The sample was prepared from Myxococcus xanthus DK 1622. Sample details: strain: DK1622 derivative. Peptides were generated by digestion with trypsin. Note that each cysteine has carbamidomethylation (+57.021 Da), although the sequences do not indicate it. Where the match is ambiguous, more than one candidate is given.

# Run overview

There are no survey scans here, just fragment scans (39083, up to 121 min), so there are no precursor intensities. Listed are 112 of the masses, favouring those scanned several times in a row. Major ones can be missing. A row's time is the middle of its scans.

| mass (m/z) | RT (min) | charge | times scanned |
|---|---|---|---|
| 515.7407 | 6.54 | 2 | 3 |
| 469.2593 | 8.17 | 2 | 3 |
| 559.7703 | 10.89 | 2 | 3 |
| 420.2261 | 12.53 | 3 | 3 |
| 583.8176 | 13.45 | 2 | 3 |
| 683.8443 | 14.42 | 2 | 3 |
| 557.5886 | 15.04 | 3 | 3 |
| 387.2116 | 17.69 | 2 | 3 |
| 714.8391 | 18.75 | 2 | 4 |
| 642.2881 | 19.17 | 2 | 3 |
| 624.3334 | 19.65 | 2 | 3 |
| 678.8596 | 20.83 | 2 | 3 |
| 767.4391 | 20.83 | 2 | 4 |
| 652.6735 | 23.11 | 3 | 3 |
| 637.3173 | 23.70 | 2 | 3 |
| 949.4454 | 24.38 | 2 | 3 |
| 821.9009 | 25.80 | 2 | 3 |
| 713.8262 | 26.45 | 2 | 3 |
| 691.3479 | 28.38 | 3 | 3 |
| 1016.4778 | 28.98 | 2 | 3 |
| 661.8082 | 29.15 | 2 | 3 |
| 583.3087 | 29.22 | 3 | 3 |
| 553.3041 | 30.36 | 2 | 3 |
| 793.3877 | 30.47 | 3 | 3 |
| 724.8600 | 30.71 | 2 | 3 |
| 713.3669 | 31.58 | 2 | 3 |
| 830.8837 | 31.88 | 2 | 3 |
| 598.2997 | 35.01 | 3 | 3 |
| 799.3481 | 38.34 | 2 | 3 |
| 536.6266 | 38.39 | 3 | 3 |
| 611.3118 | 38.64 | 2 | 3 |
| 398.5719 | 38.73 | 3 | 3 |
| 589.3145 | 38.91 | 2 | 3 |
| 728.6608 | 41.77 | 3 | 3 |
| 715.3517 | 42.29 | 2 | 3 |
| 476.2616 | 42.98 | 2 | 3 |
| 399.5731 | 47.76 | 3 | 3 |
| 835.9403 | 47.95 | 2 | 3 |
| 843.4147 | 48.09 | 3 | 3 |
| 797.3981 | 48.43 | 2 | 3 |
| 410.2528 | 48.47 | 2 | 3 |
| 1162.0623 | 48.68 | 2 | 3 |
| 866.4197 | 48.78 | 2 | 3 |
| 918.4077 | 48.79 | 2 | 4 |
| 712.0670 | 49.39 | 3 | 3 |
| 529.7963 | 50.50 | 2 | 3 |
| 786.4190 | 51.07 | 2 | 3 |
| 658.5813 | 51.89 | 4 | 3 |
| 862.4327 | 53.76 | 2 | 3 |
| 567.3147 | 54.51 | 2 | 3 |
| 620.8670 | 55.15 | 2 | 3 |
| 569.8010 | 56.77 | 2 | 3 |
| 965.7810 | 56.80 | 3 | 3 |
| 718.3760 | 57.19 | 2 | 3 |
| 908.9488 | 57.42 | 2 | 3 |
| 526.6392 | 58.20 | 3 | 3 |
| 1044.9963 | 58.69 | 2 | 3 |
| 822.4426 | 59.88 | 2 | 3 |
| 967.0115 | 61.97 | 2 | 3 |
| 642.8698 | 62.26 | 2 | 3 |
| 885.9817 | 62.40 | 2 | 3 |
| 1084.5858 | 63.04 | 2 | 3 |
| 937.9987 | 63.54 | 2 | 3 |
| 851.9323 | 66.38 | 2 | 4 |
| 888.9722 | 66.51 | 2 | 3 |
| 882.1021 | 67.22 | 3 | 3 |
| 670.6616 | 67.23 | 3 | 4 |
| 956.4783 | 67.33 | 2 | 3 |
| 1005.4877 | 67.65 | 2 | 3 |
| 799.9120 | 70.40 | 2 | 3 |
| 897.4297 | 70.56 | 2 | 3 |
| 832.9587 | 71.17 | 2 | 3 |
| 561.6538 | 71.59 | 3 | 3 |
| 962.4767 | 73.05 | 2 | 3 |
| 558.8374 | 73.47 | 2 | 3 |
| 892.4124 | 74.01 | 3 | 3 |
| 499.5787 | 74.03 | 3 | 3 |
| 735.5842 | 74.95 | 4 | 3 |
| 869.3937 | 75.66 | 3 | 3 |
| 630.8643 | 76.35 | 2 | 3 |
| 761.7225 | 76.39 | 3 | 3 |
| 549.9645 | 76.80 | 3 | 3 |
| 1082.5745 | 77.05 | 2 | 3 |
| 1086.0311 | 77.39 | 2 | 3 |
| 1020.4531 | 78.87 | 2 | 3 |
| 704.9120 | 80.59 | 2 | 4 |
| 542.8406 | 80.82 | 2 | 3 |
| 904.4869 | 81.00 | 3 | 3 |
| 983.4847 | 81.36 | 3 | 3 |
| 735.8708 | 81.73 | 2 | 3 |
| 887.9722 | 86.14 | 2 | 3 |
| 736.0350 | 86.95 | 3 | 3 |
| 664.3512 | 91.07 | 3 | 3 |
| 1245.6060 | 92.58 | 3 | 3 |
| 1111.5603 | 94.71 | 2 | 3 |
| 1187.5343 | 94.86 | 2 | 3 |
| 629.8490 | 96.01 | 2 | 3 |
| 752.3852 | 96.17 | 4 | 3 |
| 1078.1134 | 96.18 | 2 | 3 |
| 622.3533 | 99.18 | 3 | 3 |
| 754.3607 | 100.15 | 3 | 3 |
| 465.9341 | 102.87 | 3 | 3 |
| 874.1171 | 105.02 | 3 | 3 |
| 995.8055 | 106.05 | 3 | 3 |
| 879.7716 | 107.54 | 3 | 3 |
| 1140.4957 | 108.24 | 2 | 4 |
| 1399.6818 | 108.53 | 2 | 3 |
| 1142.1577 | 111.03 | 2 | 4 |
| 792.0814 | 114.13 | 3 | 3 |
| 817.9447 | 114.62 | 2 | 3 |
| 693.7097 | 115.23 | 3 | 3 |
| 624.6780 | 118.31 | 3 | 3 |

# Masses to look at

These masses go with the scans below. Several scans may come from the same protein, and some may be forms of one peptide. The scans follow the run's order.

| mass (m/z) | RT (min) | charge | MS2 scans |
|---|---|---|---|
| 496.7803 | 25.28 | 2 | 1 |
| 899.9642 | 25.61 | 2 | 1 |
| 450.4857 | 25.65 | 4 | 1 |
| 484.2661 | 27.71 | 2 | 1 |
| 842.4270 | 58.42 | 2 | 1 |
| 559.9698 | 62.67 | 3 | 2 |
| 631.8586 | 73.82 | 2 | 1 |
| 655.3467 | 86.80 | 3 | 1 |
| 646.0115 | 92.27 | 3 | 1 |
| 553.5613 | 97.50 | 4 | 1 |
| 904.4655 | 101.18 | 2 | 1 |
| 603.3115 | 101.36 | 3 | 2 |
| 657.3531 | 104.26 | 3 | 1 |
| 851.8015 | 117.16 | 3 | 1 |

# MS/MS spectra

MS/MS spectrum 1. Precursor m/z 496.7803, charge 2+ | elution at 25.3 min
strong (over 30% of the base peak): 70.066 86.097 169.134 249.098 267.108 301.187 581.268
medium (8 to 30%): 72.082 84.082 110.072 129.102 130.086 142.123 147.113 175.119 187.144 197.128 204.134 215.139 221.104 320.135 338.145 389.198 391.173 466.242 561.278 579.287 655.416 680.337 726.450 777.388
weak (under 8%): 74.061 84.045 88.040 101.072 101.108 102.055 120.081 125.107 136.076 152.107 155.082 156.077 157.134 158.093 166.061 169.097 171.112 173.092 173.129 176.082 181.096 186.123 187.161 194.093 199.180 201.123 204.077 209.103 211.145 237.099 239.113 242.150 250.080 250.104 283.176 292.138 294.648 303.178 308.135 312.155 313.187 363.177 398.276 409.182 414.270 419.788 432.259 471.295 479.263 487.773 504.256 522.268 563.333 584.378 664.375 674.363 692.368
Matched peaks: y3 (301.187); imm(P) (70.066); imm(L/I) (86.097); b2-H2O (249.098); b2 (267.108); y1 (147.113); y2 (204.134); imm(H) (110.072); y1-H2O (129.102); b3-H2O (320.135); y8 (726.450); b4-H2O (391.173); b6-H2O (561.278); b3 (338.145); imm(K-NH3) (84.082); b6 (579.287); y1-NH3 (130.086); y7 (655.416); y5 (471.295); int(AALG) (313.187); y9(2+) (432.259); y3-H2O (283.176); b7 (692.368); a2 (239.113); y6 (584.378); y2-H2O (186.123); b4 (409.182); int(PG) (155.082); a7 (664.375); b5-H2O (504.256); y4 (414.270); int(HA) (209.103); int(ALG) (242.150); a1 (102.055); p-H2O(2+) (487.773); b5 (522.268); imm(E-H2O) (84.045); b7-H2O (674.363); int(LG) (171.112); imm(K) (101.108); int(LP) (211.145)
Candidates:
#1 EHAALGLPGK	0.99
Looks chimeric with: LTPVDYQR, 2+, precursor 496.26. Ions: y1 (175.119); b2 (215.139); y2 (303.178); y3 (466.242); y4 (581.268); y5 (680.337); y6 (777.388)

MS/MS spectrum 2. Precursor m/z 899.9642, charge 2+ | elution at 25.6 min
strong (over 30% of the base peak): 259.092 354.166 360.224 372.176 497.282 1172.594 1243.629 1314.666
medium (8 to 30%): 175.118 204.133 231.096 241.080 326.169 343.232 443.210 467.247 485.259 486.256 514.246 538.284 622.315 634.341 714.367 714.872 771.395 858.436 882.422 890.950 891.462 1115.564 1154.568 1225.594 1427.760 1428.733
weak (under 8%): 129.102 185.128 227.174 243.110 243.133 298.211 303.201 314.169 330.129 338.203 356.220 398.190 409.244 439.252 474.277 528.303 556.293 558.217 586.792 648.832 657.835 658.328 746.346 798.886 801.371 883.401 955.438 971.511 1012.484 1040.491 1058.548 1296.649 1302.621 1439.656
Matched peaks: b2 (259.092); b3 (372.176); y12 (1172.594); y13 (1243.629); y14 (1314.666); b3-H2O (354.166); y4 (360.224); y5 (497.282); y6 (634.341); y11 (1115.564); p-NH3(2+) (891.462); y8 (858.436); y15 (1427.760); b4-H2O (467.247); b4 (485.259); p-H2O(2+) (890.950); a2 (231.096); b2-H2O (241.080); y2 (204.133); y15(2+) 13C (714.872); y15(2+) (714.367); b5-H2O (538.284); y13-H2O (1225.594); y7 (771.395); y13(2+) (622.315); y12-H2O (1154.568); y9(2+) (486.256); y9 (971.511); b5 (556.293); y14(2+) (657.835); a5 (528.303); int(LA) (185.128); b13 (1302.621); y12(2+) (586.792); y10 (1058.548); y14-H2O (1296.649); int(IL) (227.174); y14-H2O(2+) (648.832); y1-H2O (129.102); int(EIL) (356.220); int(EI) (243.133); int(ILA) (298.211); y3 (303.201)
Candidates:
#1 EEILAAGGSLSHHHGVGK	0.99

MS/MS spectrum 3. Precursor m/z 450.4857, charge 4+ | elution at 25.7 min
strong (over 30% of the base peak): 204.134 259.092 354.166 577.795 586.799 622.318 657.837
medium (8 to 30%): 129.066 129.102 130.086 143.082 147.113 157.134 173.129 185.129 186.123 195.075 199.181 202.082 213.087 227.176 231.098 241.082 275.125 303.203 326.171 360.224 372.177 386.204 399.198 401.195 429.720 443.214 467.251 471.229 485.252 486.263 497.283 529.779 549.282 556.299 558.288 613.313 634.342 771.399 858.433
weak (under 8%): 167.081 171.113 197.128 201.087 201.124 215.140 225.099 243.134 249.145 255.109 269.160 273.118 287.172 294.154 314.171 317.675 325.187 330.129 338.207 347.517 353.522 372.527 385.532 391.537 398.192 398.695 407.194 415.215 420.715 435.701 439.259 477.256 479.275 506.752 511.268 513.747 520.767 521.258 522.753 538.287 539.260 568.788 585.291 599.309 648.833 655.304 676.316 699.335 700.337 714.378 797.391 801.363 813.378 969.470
Same neutral mass as scan 2, in a different charge state and at about the same time. Recurring here: scan 2's y6, y7, y8, y9(2+), y12(2+), y13(2+), y14(2+) and y15(2+).
Matched peaks: y12(2+) (586.799); y13(2+) (622.318); y2 (204.134); b2 (259.092); b3-H2O (354.166); y12-H2O(2+) (577.795); y14(2+) (657.837); y5 (497.283); int(LA-CO) (157.134); y4 (360.224); y11(2+) (558.288); y8(2+) (429.720); a2 (231.098); int(LA) (185.129); y1-H2O (129.102); b2-H2O (241.082); y6 (634.342); int(IL-CO) (199.181); b3 (372.177); int(AA) (143.082); y8 (858.433); y9(2+) (486.263); y1 (147.113); y10(2+) (529.779); b4-H2O (467.251); int(IL) (227.176); y13-H2O(2+) (613.313); int(AG) (129.066); y7 (771.399); y7(2+) (386.204); y2-H2O (186.123); int(SL-CO) (173.129); y1-NH3 (130.086); y3 (303.203); b5 (556.299); int(HH) (275.125); int(GGS) (202.082); y11-H2O(2+) (549.282); y14-H2O(2+) (648.833); int(SH) (225.099); y13(3+) (415.215); y10-H2O(2+) (520.767); int(EI-CO) (215.140); y12(3+) (391.537); y11(3+) (372.527); int(EI) (243.134); y6(2+) (317.675); b5-H2O (538.287); y15(2+) (714.378); y8-H2O(2+) (420.715); y5(2+) (249.145); y10(3+) (353.522); int(HGV) (294.154); y9-H2O(2+) (477.256); int(SL) (201.124); int(AGGS) (273.118)
Candidates:
#1 EEILAAGGSLSHHHGVGK	0.99

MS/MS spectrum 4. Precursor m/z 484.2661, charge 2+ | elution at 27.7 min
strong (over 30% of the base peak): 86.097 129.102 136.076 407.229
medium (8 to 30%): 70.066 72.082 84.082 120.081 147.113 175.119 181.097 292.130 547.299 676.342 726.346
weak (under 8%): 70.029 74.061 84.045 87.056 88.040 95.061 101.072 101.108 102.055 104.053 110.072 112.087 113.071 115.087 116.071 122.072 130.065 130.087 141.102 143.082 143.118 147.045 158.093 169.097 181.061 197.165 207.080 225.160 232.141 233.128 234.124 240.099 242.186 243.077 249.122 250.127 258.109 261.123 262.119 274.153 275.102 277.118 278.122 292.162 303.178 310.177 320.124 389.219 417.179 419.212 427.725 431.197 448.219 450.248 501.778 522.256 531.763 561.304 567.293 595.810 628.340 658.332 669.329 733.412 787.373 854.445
Matched peaks: y1-H2O (129.102); imm(Y) (136.076); imm(L/I) (86.097); y3 (407.229); imm(K-NH3) (84.082); y6 (726.346); imm(P) (70.066); imm(F) (120.081); y1 (147.113); y1-NH3 (130.087); y2 (310.177); int(KGFD) (448.219); b2 (242.186); y7(2+) (427.725); b5 (561.304); imm(D) (88.040); y7 (854.445); y4 (522.256); y7-NH3(2+) (419.212); b2-NH3 (225.160); int(GFD) (320.124); y5 (669.329); int(GFDP) (417.179); y3-H2O (389.219); imm(K) (101.108)
Candidates:
#1 LKGFDPYK	0.99
Looks chimeric with: YQEPFAGR, 2+, precursor 484.24. Ions: y1 (175.119); y2 (232.141); b2 (292.130); y3 (303.178); y4 (450.248); y5 (547.299); y6 (676.342)

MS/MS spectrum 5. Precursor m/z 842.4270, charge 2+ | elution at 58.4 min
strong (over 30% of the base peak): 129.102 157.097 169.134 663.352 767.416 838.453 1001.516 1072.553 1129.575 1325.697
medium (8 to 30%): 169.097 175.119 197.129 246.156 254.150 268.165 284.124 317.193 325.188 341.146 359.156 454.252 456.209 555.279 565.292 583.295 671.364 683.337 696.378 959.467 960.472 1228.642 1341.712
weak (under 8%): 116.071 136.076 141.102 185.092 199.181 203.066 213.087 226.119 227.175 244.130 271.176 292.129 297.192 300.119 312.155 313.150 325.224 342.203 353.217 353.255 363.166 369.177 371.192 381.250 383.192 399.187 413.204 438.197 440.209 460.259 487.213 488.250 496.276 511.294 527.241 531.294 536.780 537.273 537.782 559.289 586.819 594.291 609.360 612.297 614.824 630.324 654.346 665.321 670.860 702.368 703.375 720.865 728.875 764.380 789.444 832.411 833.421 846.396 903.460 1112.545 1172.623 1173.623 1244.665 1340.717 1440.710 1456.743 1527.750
Matched peaks: y11 (1129.575); y13(2+) (663.352); y9 (1001.516); y13 (1325.697); y8 (838.453); b2 (157.097); a2 (129.102); y7 (767.416); int(PV-CO) (169.134); y10 (1072.553); y4 (454.252); y12 (1228.642); int(PV) (197.129); y11(2+) (565.292); y6 (696.378); int(PVGA) (325.188); int(PVG) (254.150); y5 (583.295); b4 (359.156); b5 (456.209); b6 (555.279); y1 (175.119); b4-H2O (341.146); b8 (683.337); y3 (317.193); y2 (246.156); int(SDP) (300.119); b3 (244.130); y14(2+) (720.865); int(PVGAY) (488.250); y15(2+) (764.380); b7 (612.297); int(PVGAYA) (559.289); b5-H2O (438.197); int(DP) (213.087); y15 (1527.750); b3-H2O (226.119); int(GAY) (292.129); imm(Y) (136.076); p-H2O(2+) (833.421); y12(2+) (614.824); b8-H2O (665.321); b9 (846.396); int(VSDP) (399.187); int(DPV) (312.155); int(SD) (203.066); int(DP-CO) (185.092); int(DPVG) (369.177); y11-NH3 (1112.545); y13-H2O(2+) (654.346); int(GAYA) (363.166); b7-H2O (594.291); y10(2+) (536.780)
Candidates:
#1 GVSDPVGAYAALEHAAR	0.99
Looks chimeric with: ILDPAVIGAEHYGVAR, 2+, precursor 840.96. Ions: b2 (227.175); b3 (342.203); b6 (609.360); y6 (702.368); y9 (959.467)

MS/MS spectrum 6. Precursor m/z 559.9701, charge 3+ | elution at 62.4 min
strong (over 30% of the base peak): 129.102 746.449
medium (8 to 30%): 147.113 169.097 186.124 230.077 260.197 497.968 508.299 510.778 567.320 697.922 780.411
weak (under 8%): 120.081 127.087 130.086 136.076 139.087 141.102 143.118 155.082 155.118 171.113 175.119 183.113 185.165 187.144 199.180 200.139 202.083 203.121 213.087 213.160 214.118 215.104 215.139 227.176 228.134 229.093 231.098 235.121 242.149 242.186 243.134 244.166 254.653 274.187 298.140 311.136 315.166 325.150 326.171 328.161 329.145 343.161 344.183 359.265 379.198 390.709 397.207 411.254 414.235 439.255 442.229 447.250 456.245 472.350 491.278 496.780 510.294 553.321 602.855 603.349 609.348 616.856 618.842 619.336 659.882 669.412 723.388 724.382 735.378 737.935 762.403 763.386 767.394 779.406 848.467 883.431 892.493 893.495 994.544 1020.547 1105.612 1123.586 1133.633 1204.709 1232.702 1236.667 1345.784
Matched peaks: no ion series assigned
Candidates: none found

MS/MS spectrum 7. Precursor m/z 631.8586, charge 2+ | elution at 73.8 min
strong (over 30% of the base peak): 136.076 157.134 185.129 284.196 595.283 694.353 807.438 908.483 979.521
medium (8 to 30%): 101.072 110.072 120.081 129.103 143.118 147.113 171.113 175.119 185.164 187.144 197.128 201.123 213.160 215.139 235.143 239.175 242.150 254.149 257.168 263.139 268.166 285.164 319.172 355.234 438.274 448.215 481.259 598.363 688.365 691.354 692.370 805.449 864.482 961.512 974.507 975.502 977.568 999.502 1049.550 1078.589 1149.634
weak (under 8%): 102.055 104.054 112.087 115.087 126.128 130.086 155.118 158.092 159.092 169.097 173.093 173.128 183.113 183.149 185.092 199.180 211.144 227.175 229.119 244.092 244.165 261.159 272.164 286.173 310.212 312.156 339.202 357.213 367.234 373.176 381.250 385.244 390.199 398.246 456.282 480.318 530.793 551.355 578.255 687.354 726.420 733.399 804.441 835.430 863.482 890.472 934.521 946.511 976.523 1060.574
Matched peaks: b2 (185.129); y9 (979.521); y6 (694.353); y8 (908.483); a2 (157.134); y5 (595.283); y7 (807.438); b3 (284.196); imm(F) (120.081); y1 (175.119); y3 (319.172); y10 (1078.589); int(AV-CO) (143.118); int(AV) (171.113); int(LV-CO) (185.164); int(TL) (215.139); y4 (448.215); b5-H2O (438.274); int(LV) (213.160); int(TL-CO) (187.144); int(TL-H2O) (197.128); y11 (1149.634); y9-H2O(2+) (481.259); int(AVA) (242.150); y9-H2O (961.512); b4 (355.234); int(VATL) (385.244); y10-H2O (1060.574); imm(E) (102.055); b5 (456.282); b6-H2O (551.355); imm(R-NH3) (112.087); y1-NH3 (158.092); y5-NH3 (578.255); y8-H2O (890.472); int(AT) (173.093); y10-H2O(2+) (530.793)
Candidates:
#1 LAVATLVFEGSR	0.99

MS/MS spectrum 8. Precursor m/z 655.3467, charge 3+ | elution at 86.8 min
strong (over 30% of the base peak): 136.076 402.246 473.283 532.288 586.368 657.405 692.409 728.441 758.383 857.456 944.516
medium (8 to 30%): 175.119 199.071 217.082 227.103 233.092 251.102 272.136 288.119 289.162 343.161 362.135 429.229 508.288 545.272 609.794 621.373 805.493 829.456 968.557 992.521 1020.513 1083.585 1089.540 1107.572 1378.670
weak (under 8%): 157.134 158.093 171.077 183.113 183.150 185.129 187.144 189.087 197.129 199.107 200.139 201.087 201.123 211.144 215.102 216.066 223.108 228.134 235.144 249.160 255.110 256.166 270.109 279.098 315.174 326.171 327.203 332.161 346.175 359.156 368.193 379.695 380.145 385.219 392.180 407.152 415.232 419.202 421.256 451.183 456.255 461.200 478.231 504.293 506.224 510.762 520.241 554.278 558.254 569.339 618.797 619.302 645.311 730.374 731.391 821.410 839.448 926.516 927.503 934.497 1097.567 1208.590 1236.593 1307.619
Matched peaks: b7 (857.456); imm(Y) (136.076); b6 (758.383); y4 (473.283); y6 (657.405); y7 (728.441); y5 (586.368); b4 (532.288); y9 (944.516); y3 (402.246); y1 (175.119); b8 (1020.513); y10 (1107.572); int(SE) (217.082); y2 (289.162); b9-H2O (1089.540); b7(2+) (429.229); int(YS-H2O) (233.092); b2 (272.136); a7 (829.456); int(PE) (227.103); b10-H2O(2+) (609.794); b9-H2O(2+) (545.272); int(SEA) (288.119); int(YS) (251.102); int(SE-H2O) (199.071); a8 (992.521); int(YSE-H2O) (362.135); b12 (1378.670); b10 (1236.593); b8(2+) (510.762); int(AL) (185.129); int(PEV) (326.171); a4 (504.293); b9(2+) (554.278); int(AL-CO) (157.134); int(SE-CO) (189.087); b5(2+) (315.174); int(AAL) (256.166); int(YS-CO) (223.108); b6(2+) (379.695); y4-NH3 (456.255); y3-NH3 (385.219); b7-H2O (839.448); b3 (419.202); b10(2+) 13C (619.302); int(SEAA) (359.156); int(PE-CO) (199.107); int(LP-CO) (183.150); int(YSE) (380.145); int(LP) (211.144); b2-NH3 (255.110); y1-NH3 (158.093); a10 (1208.590); int(SEA-H2O) (270.109); b10(2+) (618.797); b11 (1307.619); int(AALA) (327.203); int(EVY) (392.180); y5-NH3 (569.339); b11-H2O(2+) (645.311); int(YSEA) (451.183); int(EA) (201.087)
Candidates:
#1 RDFLPEVYSEAALALNR	0.99
Looks chimeric with: AGVDYIALSFVR, 2+, precursor 655.86. Ions: b3 (228.134); b4 (343.161); y3 (421.256); b5 (506.224); y4 (508.288); y5 (621.373); y6 (692.409); y7 (805.493); y8 (968.557); y9 (1083.585)

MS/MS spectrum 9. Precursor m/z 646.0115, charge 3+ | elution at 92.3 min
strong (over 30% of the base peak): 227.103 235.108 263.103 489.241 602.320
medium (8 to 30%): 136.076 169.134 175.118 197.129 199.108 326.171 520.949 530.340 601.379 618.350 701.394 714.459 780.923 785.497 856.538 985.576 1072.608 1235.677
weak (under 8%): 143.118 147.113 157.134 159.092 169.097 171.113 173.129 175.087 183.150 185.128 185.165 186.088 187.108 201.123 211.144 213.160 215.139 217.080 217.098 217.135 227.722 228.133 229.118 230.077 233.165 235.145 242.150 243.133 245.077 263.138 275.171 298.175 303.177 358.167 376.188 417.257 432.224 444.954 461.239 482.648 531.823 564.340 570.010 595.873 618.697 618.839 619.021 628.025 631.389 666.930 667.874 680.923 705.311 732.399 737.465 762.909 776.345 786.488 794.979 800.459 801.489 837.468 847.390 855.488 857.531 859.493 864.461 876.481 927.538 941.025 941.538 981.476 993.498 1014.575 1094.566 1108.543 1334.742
Matched peaks: a2 (235.108); b2 (263.103); int(PE) (227.103); y14(2+) (780.923); int(PEV) (326.171); imm(Y) (136.076); y5 (601.379); y10 (1072.608); int(PE-CO) (199.108); y11 (1235.677); y6 (714.459); y7 (785.497); y8 (856.538); y4 (530.340); y11(2+) (618.350); y14(3+) (520.949); y9 (985.576); y12(2+) (667.874); y12 (1334.742); y13(2+) (732.399); int(VY-CO) (235.145); int(EV) (229.118); y3 (417.257); y1 (147.113); int(EV-CO) (201.123); int(AL-CO) (157.134); int(LP-CO) (183.150); y15(2+) (837.468); int(PEVYSE) (705.311); int(AL) (185.128); int(LP) (211.144); b3 (376.188); int(LN) (228.133); int(VY) (263.138); int(SE) (217.080)
Candidates:
#1 DFLPEVYSEAALALNRK	0.99

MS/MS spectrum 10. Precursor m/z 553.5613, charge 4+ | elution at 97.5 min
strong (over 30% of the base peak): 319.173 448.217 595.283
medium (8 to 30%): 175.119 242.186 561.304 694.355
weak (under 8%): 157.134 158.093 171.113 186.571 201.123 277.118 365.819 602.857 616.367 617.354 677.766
Relative to scan 7, the neutral mass is about 948.51 Da heavier. The peaks in common include that scan's y1, y3, y4, y5 and y6.
Matched peaks: y5 (595.283); y3 (319.173); y4 (448.217); y6 (694.355); b5 (561.304); b2 (242.186); y1 (175.119); int(FE) (277.118); y1-NH3 (158.093); int(AV) (171.113)
Candidates:
#1 LKGFDPYKLAVATLVFEGSR	0.90

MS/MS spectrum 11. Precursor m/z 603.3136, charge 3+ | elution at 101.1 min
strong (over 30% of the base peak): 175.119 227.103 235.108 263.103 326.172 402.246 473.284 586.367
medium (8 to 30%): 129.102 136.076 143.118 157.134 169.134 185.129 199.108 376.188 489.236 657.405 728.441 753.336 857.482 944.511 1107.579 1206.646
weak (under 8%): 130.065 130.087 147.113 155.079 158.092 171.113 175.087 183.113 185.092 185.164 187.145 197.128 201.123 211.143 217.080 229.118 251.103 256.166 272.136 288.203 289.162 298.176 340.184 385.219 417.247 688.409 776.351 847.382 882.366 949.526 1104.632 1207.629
Relative to scan 9, the neutral mass is about 128.09 Da lighter. Recurring here: scan 9's b2 and b3. Shifted by that mass: scan 9's y3 to 289.162 (y2 here), y4 to 402.246 (y3 here), y5 to 473.284 (y4 here), y6 to 586.367 (y5 here), y7 to 657.405 (y6 here).
Matched peaks: a2 (235.108); b2 (263.103); y4 (473.284); int(PE) (227.103); y1 (175.119); y5 (586.367); int(PEV) (326.172); y3 (402.246); y6 (657.405); y7 (728.441); int(PE-CO) (199.108); imm(Y) (136.076); y9 (944.511); y10 (1107.579); int(AL) (185.129); y11 (1206.646); int(AL-CO) (157.134); y8 (857.482); b3 (376.188); int(PEVY) (489.236); y2 (289.162); int(AAL) (256.166); y2-NH3 (272.136); int(EV) (229.118); int(SE) (217.080); y3-NH3 (385.219); int(YS) (251.103); int(EV-CO) (201.123); int(LP) (211.143); y1-NH3 (158.092); int(LPE) (340.184)
Candidates:
#1 DFLPEVYSEAALALNR	0.99

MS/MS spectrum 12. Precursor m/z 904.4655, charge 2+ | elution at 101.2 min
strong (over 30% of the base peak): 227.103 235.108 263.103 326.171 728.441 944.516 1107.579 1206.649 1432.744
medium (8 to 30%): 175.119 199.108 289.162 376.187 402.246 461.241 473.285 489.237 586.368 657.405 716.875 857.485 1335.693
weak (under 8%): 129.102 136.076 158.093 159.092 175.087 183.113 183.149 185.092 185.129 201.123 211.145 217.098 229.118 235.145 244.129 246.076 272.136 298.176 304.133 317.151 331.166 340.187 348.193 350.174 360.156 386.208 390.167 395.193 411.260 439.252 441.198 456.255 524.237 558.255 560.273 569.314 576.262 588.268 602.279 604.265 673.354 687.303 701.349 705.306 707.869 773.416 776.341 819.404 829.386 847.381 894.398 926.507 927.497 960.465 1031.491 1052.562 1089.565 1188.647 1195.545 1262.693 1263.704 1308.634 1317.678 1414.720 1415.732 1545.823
Same neutral mass as scan 11, at another charge and at about the same time. The peaks in common include that scan's y4, y5, y6, y7, y8, y9, y10 and y11.
Matched peaks: y13 (1432.744); y10 (1107.579); b2 (263.103); int(PE) (227.103); a2 (235.108); int(PEV) (326.171); y9 (944.516); y11 (1206.649); y7 (728.441); y4 (473.285); y13(2+) (716.875); int(PE-CO) (199.108); y6 (657.405); y8 (857.485); y5 (586.368); y12 (1335.693); y3 (402.246); y1 (175.119); y2 (289.162); b3 (376.187); int(PEVY) (489.237); int(LPE) (340.187); y14(2+) (773.416); y13-H2O(2+) (707.869); b6 (701.349); imm(Y) (136.076); int(PEVYS) (576.262); a6 (673.354); y2-NH3 (272.136); int(LP) (211.145); int(PEVYSE) (705.306); b5 (602.279); y13-H2O 13C (1415.732); int(LP-CO) (183.149); int(LPEV) (439.252); y13-H2O (1414.720); int(EV-CO) (201.123); y10-H2O (1089.565); int(EV) (229.118); int(AL) (185.129); y12-H2O (1317.678); y14 (1545.823); y9-NH3 (927.497); a3 (348.193); y1-NH3 (158.093); y11-H2O (1188.647); y9-H2O (926.507); y4-NH3 (456.255)
Candidates:
#1 DFLPEVYSEAALALNR	0.99

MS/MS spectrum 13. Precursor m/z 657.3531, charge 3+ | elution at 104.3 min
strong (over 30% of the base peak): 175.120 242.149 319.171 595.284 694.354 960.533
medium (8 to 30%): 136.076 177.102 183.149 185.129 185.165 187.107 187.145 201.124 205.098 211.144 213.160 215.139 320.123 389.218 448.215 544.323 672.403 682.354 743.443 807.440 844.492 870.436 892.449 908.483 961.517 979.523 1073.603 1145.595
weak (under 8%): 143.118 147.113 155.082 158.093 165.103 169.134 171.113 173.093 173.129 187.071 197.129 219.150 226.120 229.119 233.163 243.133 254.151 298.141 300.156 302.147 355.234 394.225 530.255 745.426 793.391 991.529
Compared with scan 10, this peptide measures about 241.18 Da lighter. Recurring here: scan 10's y1, y3, y4, y5 and y6. Shifted by that mass: scan 10's b5 to 320.123 (b3 here).
Matched peaks: y5 (595.284); y6 (694.354); int(AVA) (242.149); y3 (319.171); y1 (175.120); y4 (448.215); a2 (177.102); y8 (908.483); int(TL) (215.139); imm(Y) (136.076); b8 (892.449); b2 (205.098); y7 (807.440); y9 (979.523); int(LV-CO) (185.165); int(TL-CO) (187.145); int(PYK) (389.218); y9-H2O (961.517); int(LA) (185.129); b11-H2O (1145.595); int(PYKLAV) (672.403); int(LV) (213.160); b3 (320.123); y3-NH3 (302.147); int(EG) (187.071); int(AT-H2O) (155.082); int(AV-CO) (143.118); b9 (991.529); y1-NH3 (158.093); int(AV) (171.113); int(TL-H2O) (197.129); y5(2+) (298.141); int(LAVA) (355.234); int(AT) (173.093)
Candidates:
#1 GFDPYKLAVATLVFEGSR	0.99

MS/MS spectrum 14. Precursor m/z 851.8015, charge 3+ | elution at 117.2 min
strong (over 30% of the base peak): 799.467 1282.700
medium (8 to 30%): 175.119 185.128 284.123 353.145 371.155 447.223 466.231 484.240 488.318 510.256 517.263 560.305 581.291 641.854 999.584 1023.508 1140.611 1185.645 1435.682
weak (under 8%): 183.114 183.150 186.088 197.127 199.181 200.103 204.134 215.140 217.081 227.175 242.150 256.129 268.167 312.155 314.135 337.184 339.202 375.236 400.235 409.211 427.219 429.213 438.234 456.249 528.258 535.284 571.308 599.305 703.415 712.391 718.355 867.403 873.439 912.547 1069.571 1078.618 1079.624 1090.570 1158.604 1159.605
Matched peaks: y7 (799.467); y12 (1282.700); int(PGE) (284.123); y4 (488.318); int(PGES) (371.155); b2 (185.128); int(PGESL) (484.240); y11 (1185.645); y12(2+) (641.854); b4 (447.223); y9 (999.584); y1 (175.119); b5 (560.305); int(PGESLP) (581.291); int(PDTLTA) (599.305); b8 (873.439); y7(2+) (400.235); y3 (375.236); b11 13C (1159.605); int(PV) (197.127); y8 (912.547); b11 (1158.604); int(AIPG) (339.202); int(PVD) (312.155); int(PDT) (314.135); int(LPDT) (427.219); int(IPG) (268.167); b4-H2O (429.213); int(DT) (217.081); int(TL) (215.140)
Candidates:
#1 IAFDLPDTLTAIPGESLPVDITVR	0.99

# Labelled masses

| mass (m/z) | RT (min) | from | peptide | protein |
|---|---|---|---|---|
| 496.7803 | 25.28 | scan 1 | EHAALGLPGK | Oxidase, FAD binding (Q1DBP5) |
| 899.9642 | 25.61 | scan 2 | EEILAAGGSLSHHHGVGK | Oxidase, FAD binding (Q1DBP5) |
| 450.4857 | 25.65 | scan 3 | EEILAAGGSLSHHHGVGK | Oxidase, FAD binding (Q1DBP5) |
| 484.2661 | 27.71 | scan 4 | LKGFDPYK | Oxidase, FAD binding (Q1DBP5) |
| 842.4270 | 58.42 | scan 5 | GVSDPVGAYAALEHAAR | Oxidase, FAD binding (Q1DBP5) |
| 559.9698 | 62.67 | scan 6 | no label | - |
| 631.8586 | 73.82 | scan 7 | LAVATLVFEGSR | Oxidase, FAD binding (Q1DBP5) |
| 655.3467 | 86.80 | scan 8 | RDFLPEVYSEAALALNR | Oxidase, FAD binding (Q1DBP5) |
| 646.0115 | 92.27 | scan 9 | DFLPEVYSEAALALNRK | Oxidase, FAD binding (Q1DBP5) |
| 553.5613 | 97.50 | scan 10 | LKGFDPYKLAVATLVFEGSR | Oxidase, FAD binding (Q1DBP5) |
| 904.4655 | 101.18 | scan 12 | DFLPEVYSEAALALNR | Oxidase, FAD binding (Q1DBP5) |
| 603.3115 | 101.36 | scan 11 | DFLPEVYSEAALALNR | Oxidase, FAD binding (Q1DBP5) |
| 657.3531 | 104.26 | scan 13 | GFDPYKLAVATLVFEGSR | Oxidase, FAD binding (Q1DBP5) |
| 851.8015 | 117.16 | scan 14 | IAFDLPDTLTAIPGESLPVDITVR | Uncharacterized protein (Q1DCJ4) |

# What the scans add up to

- Scans 1, 2, 3, 4, 5, 7, 8, 9, 10, 11, 12 and 13: 10 peptides of Oxidase, FAD binding (MXAN_1676, Q1DBP5). These scans cover residues 414-433, 510-519, 546-580 and 583-600 of its 631 residues.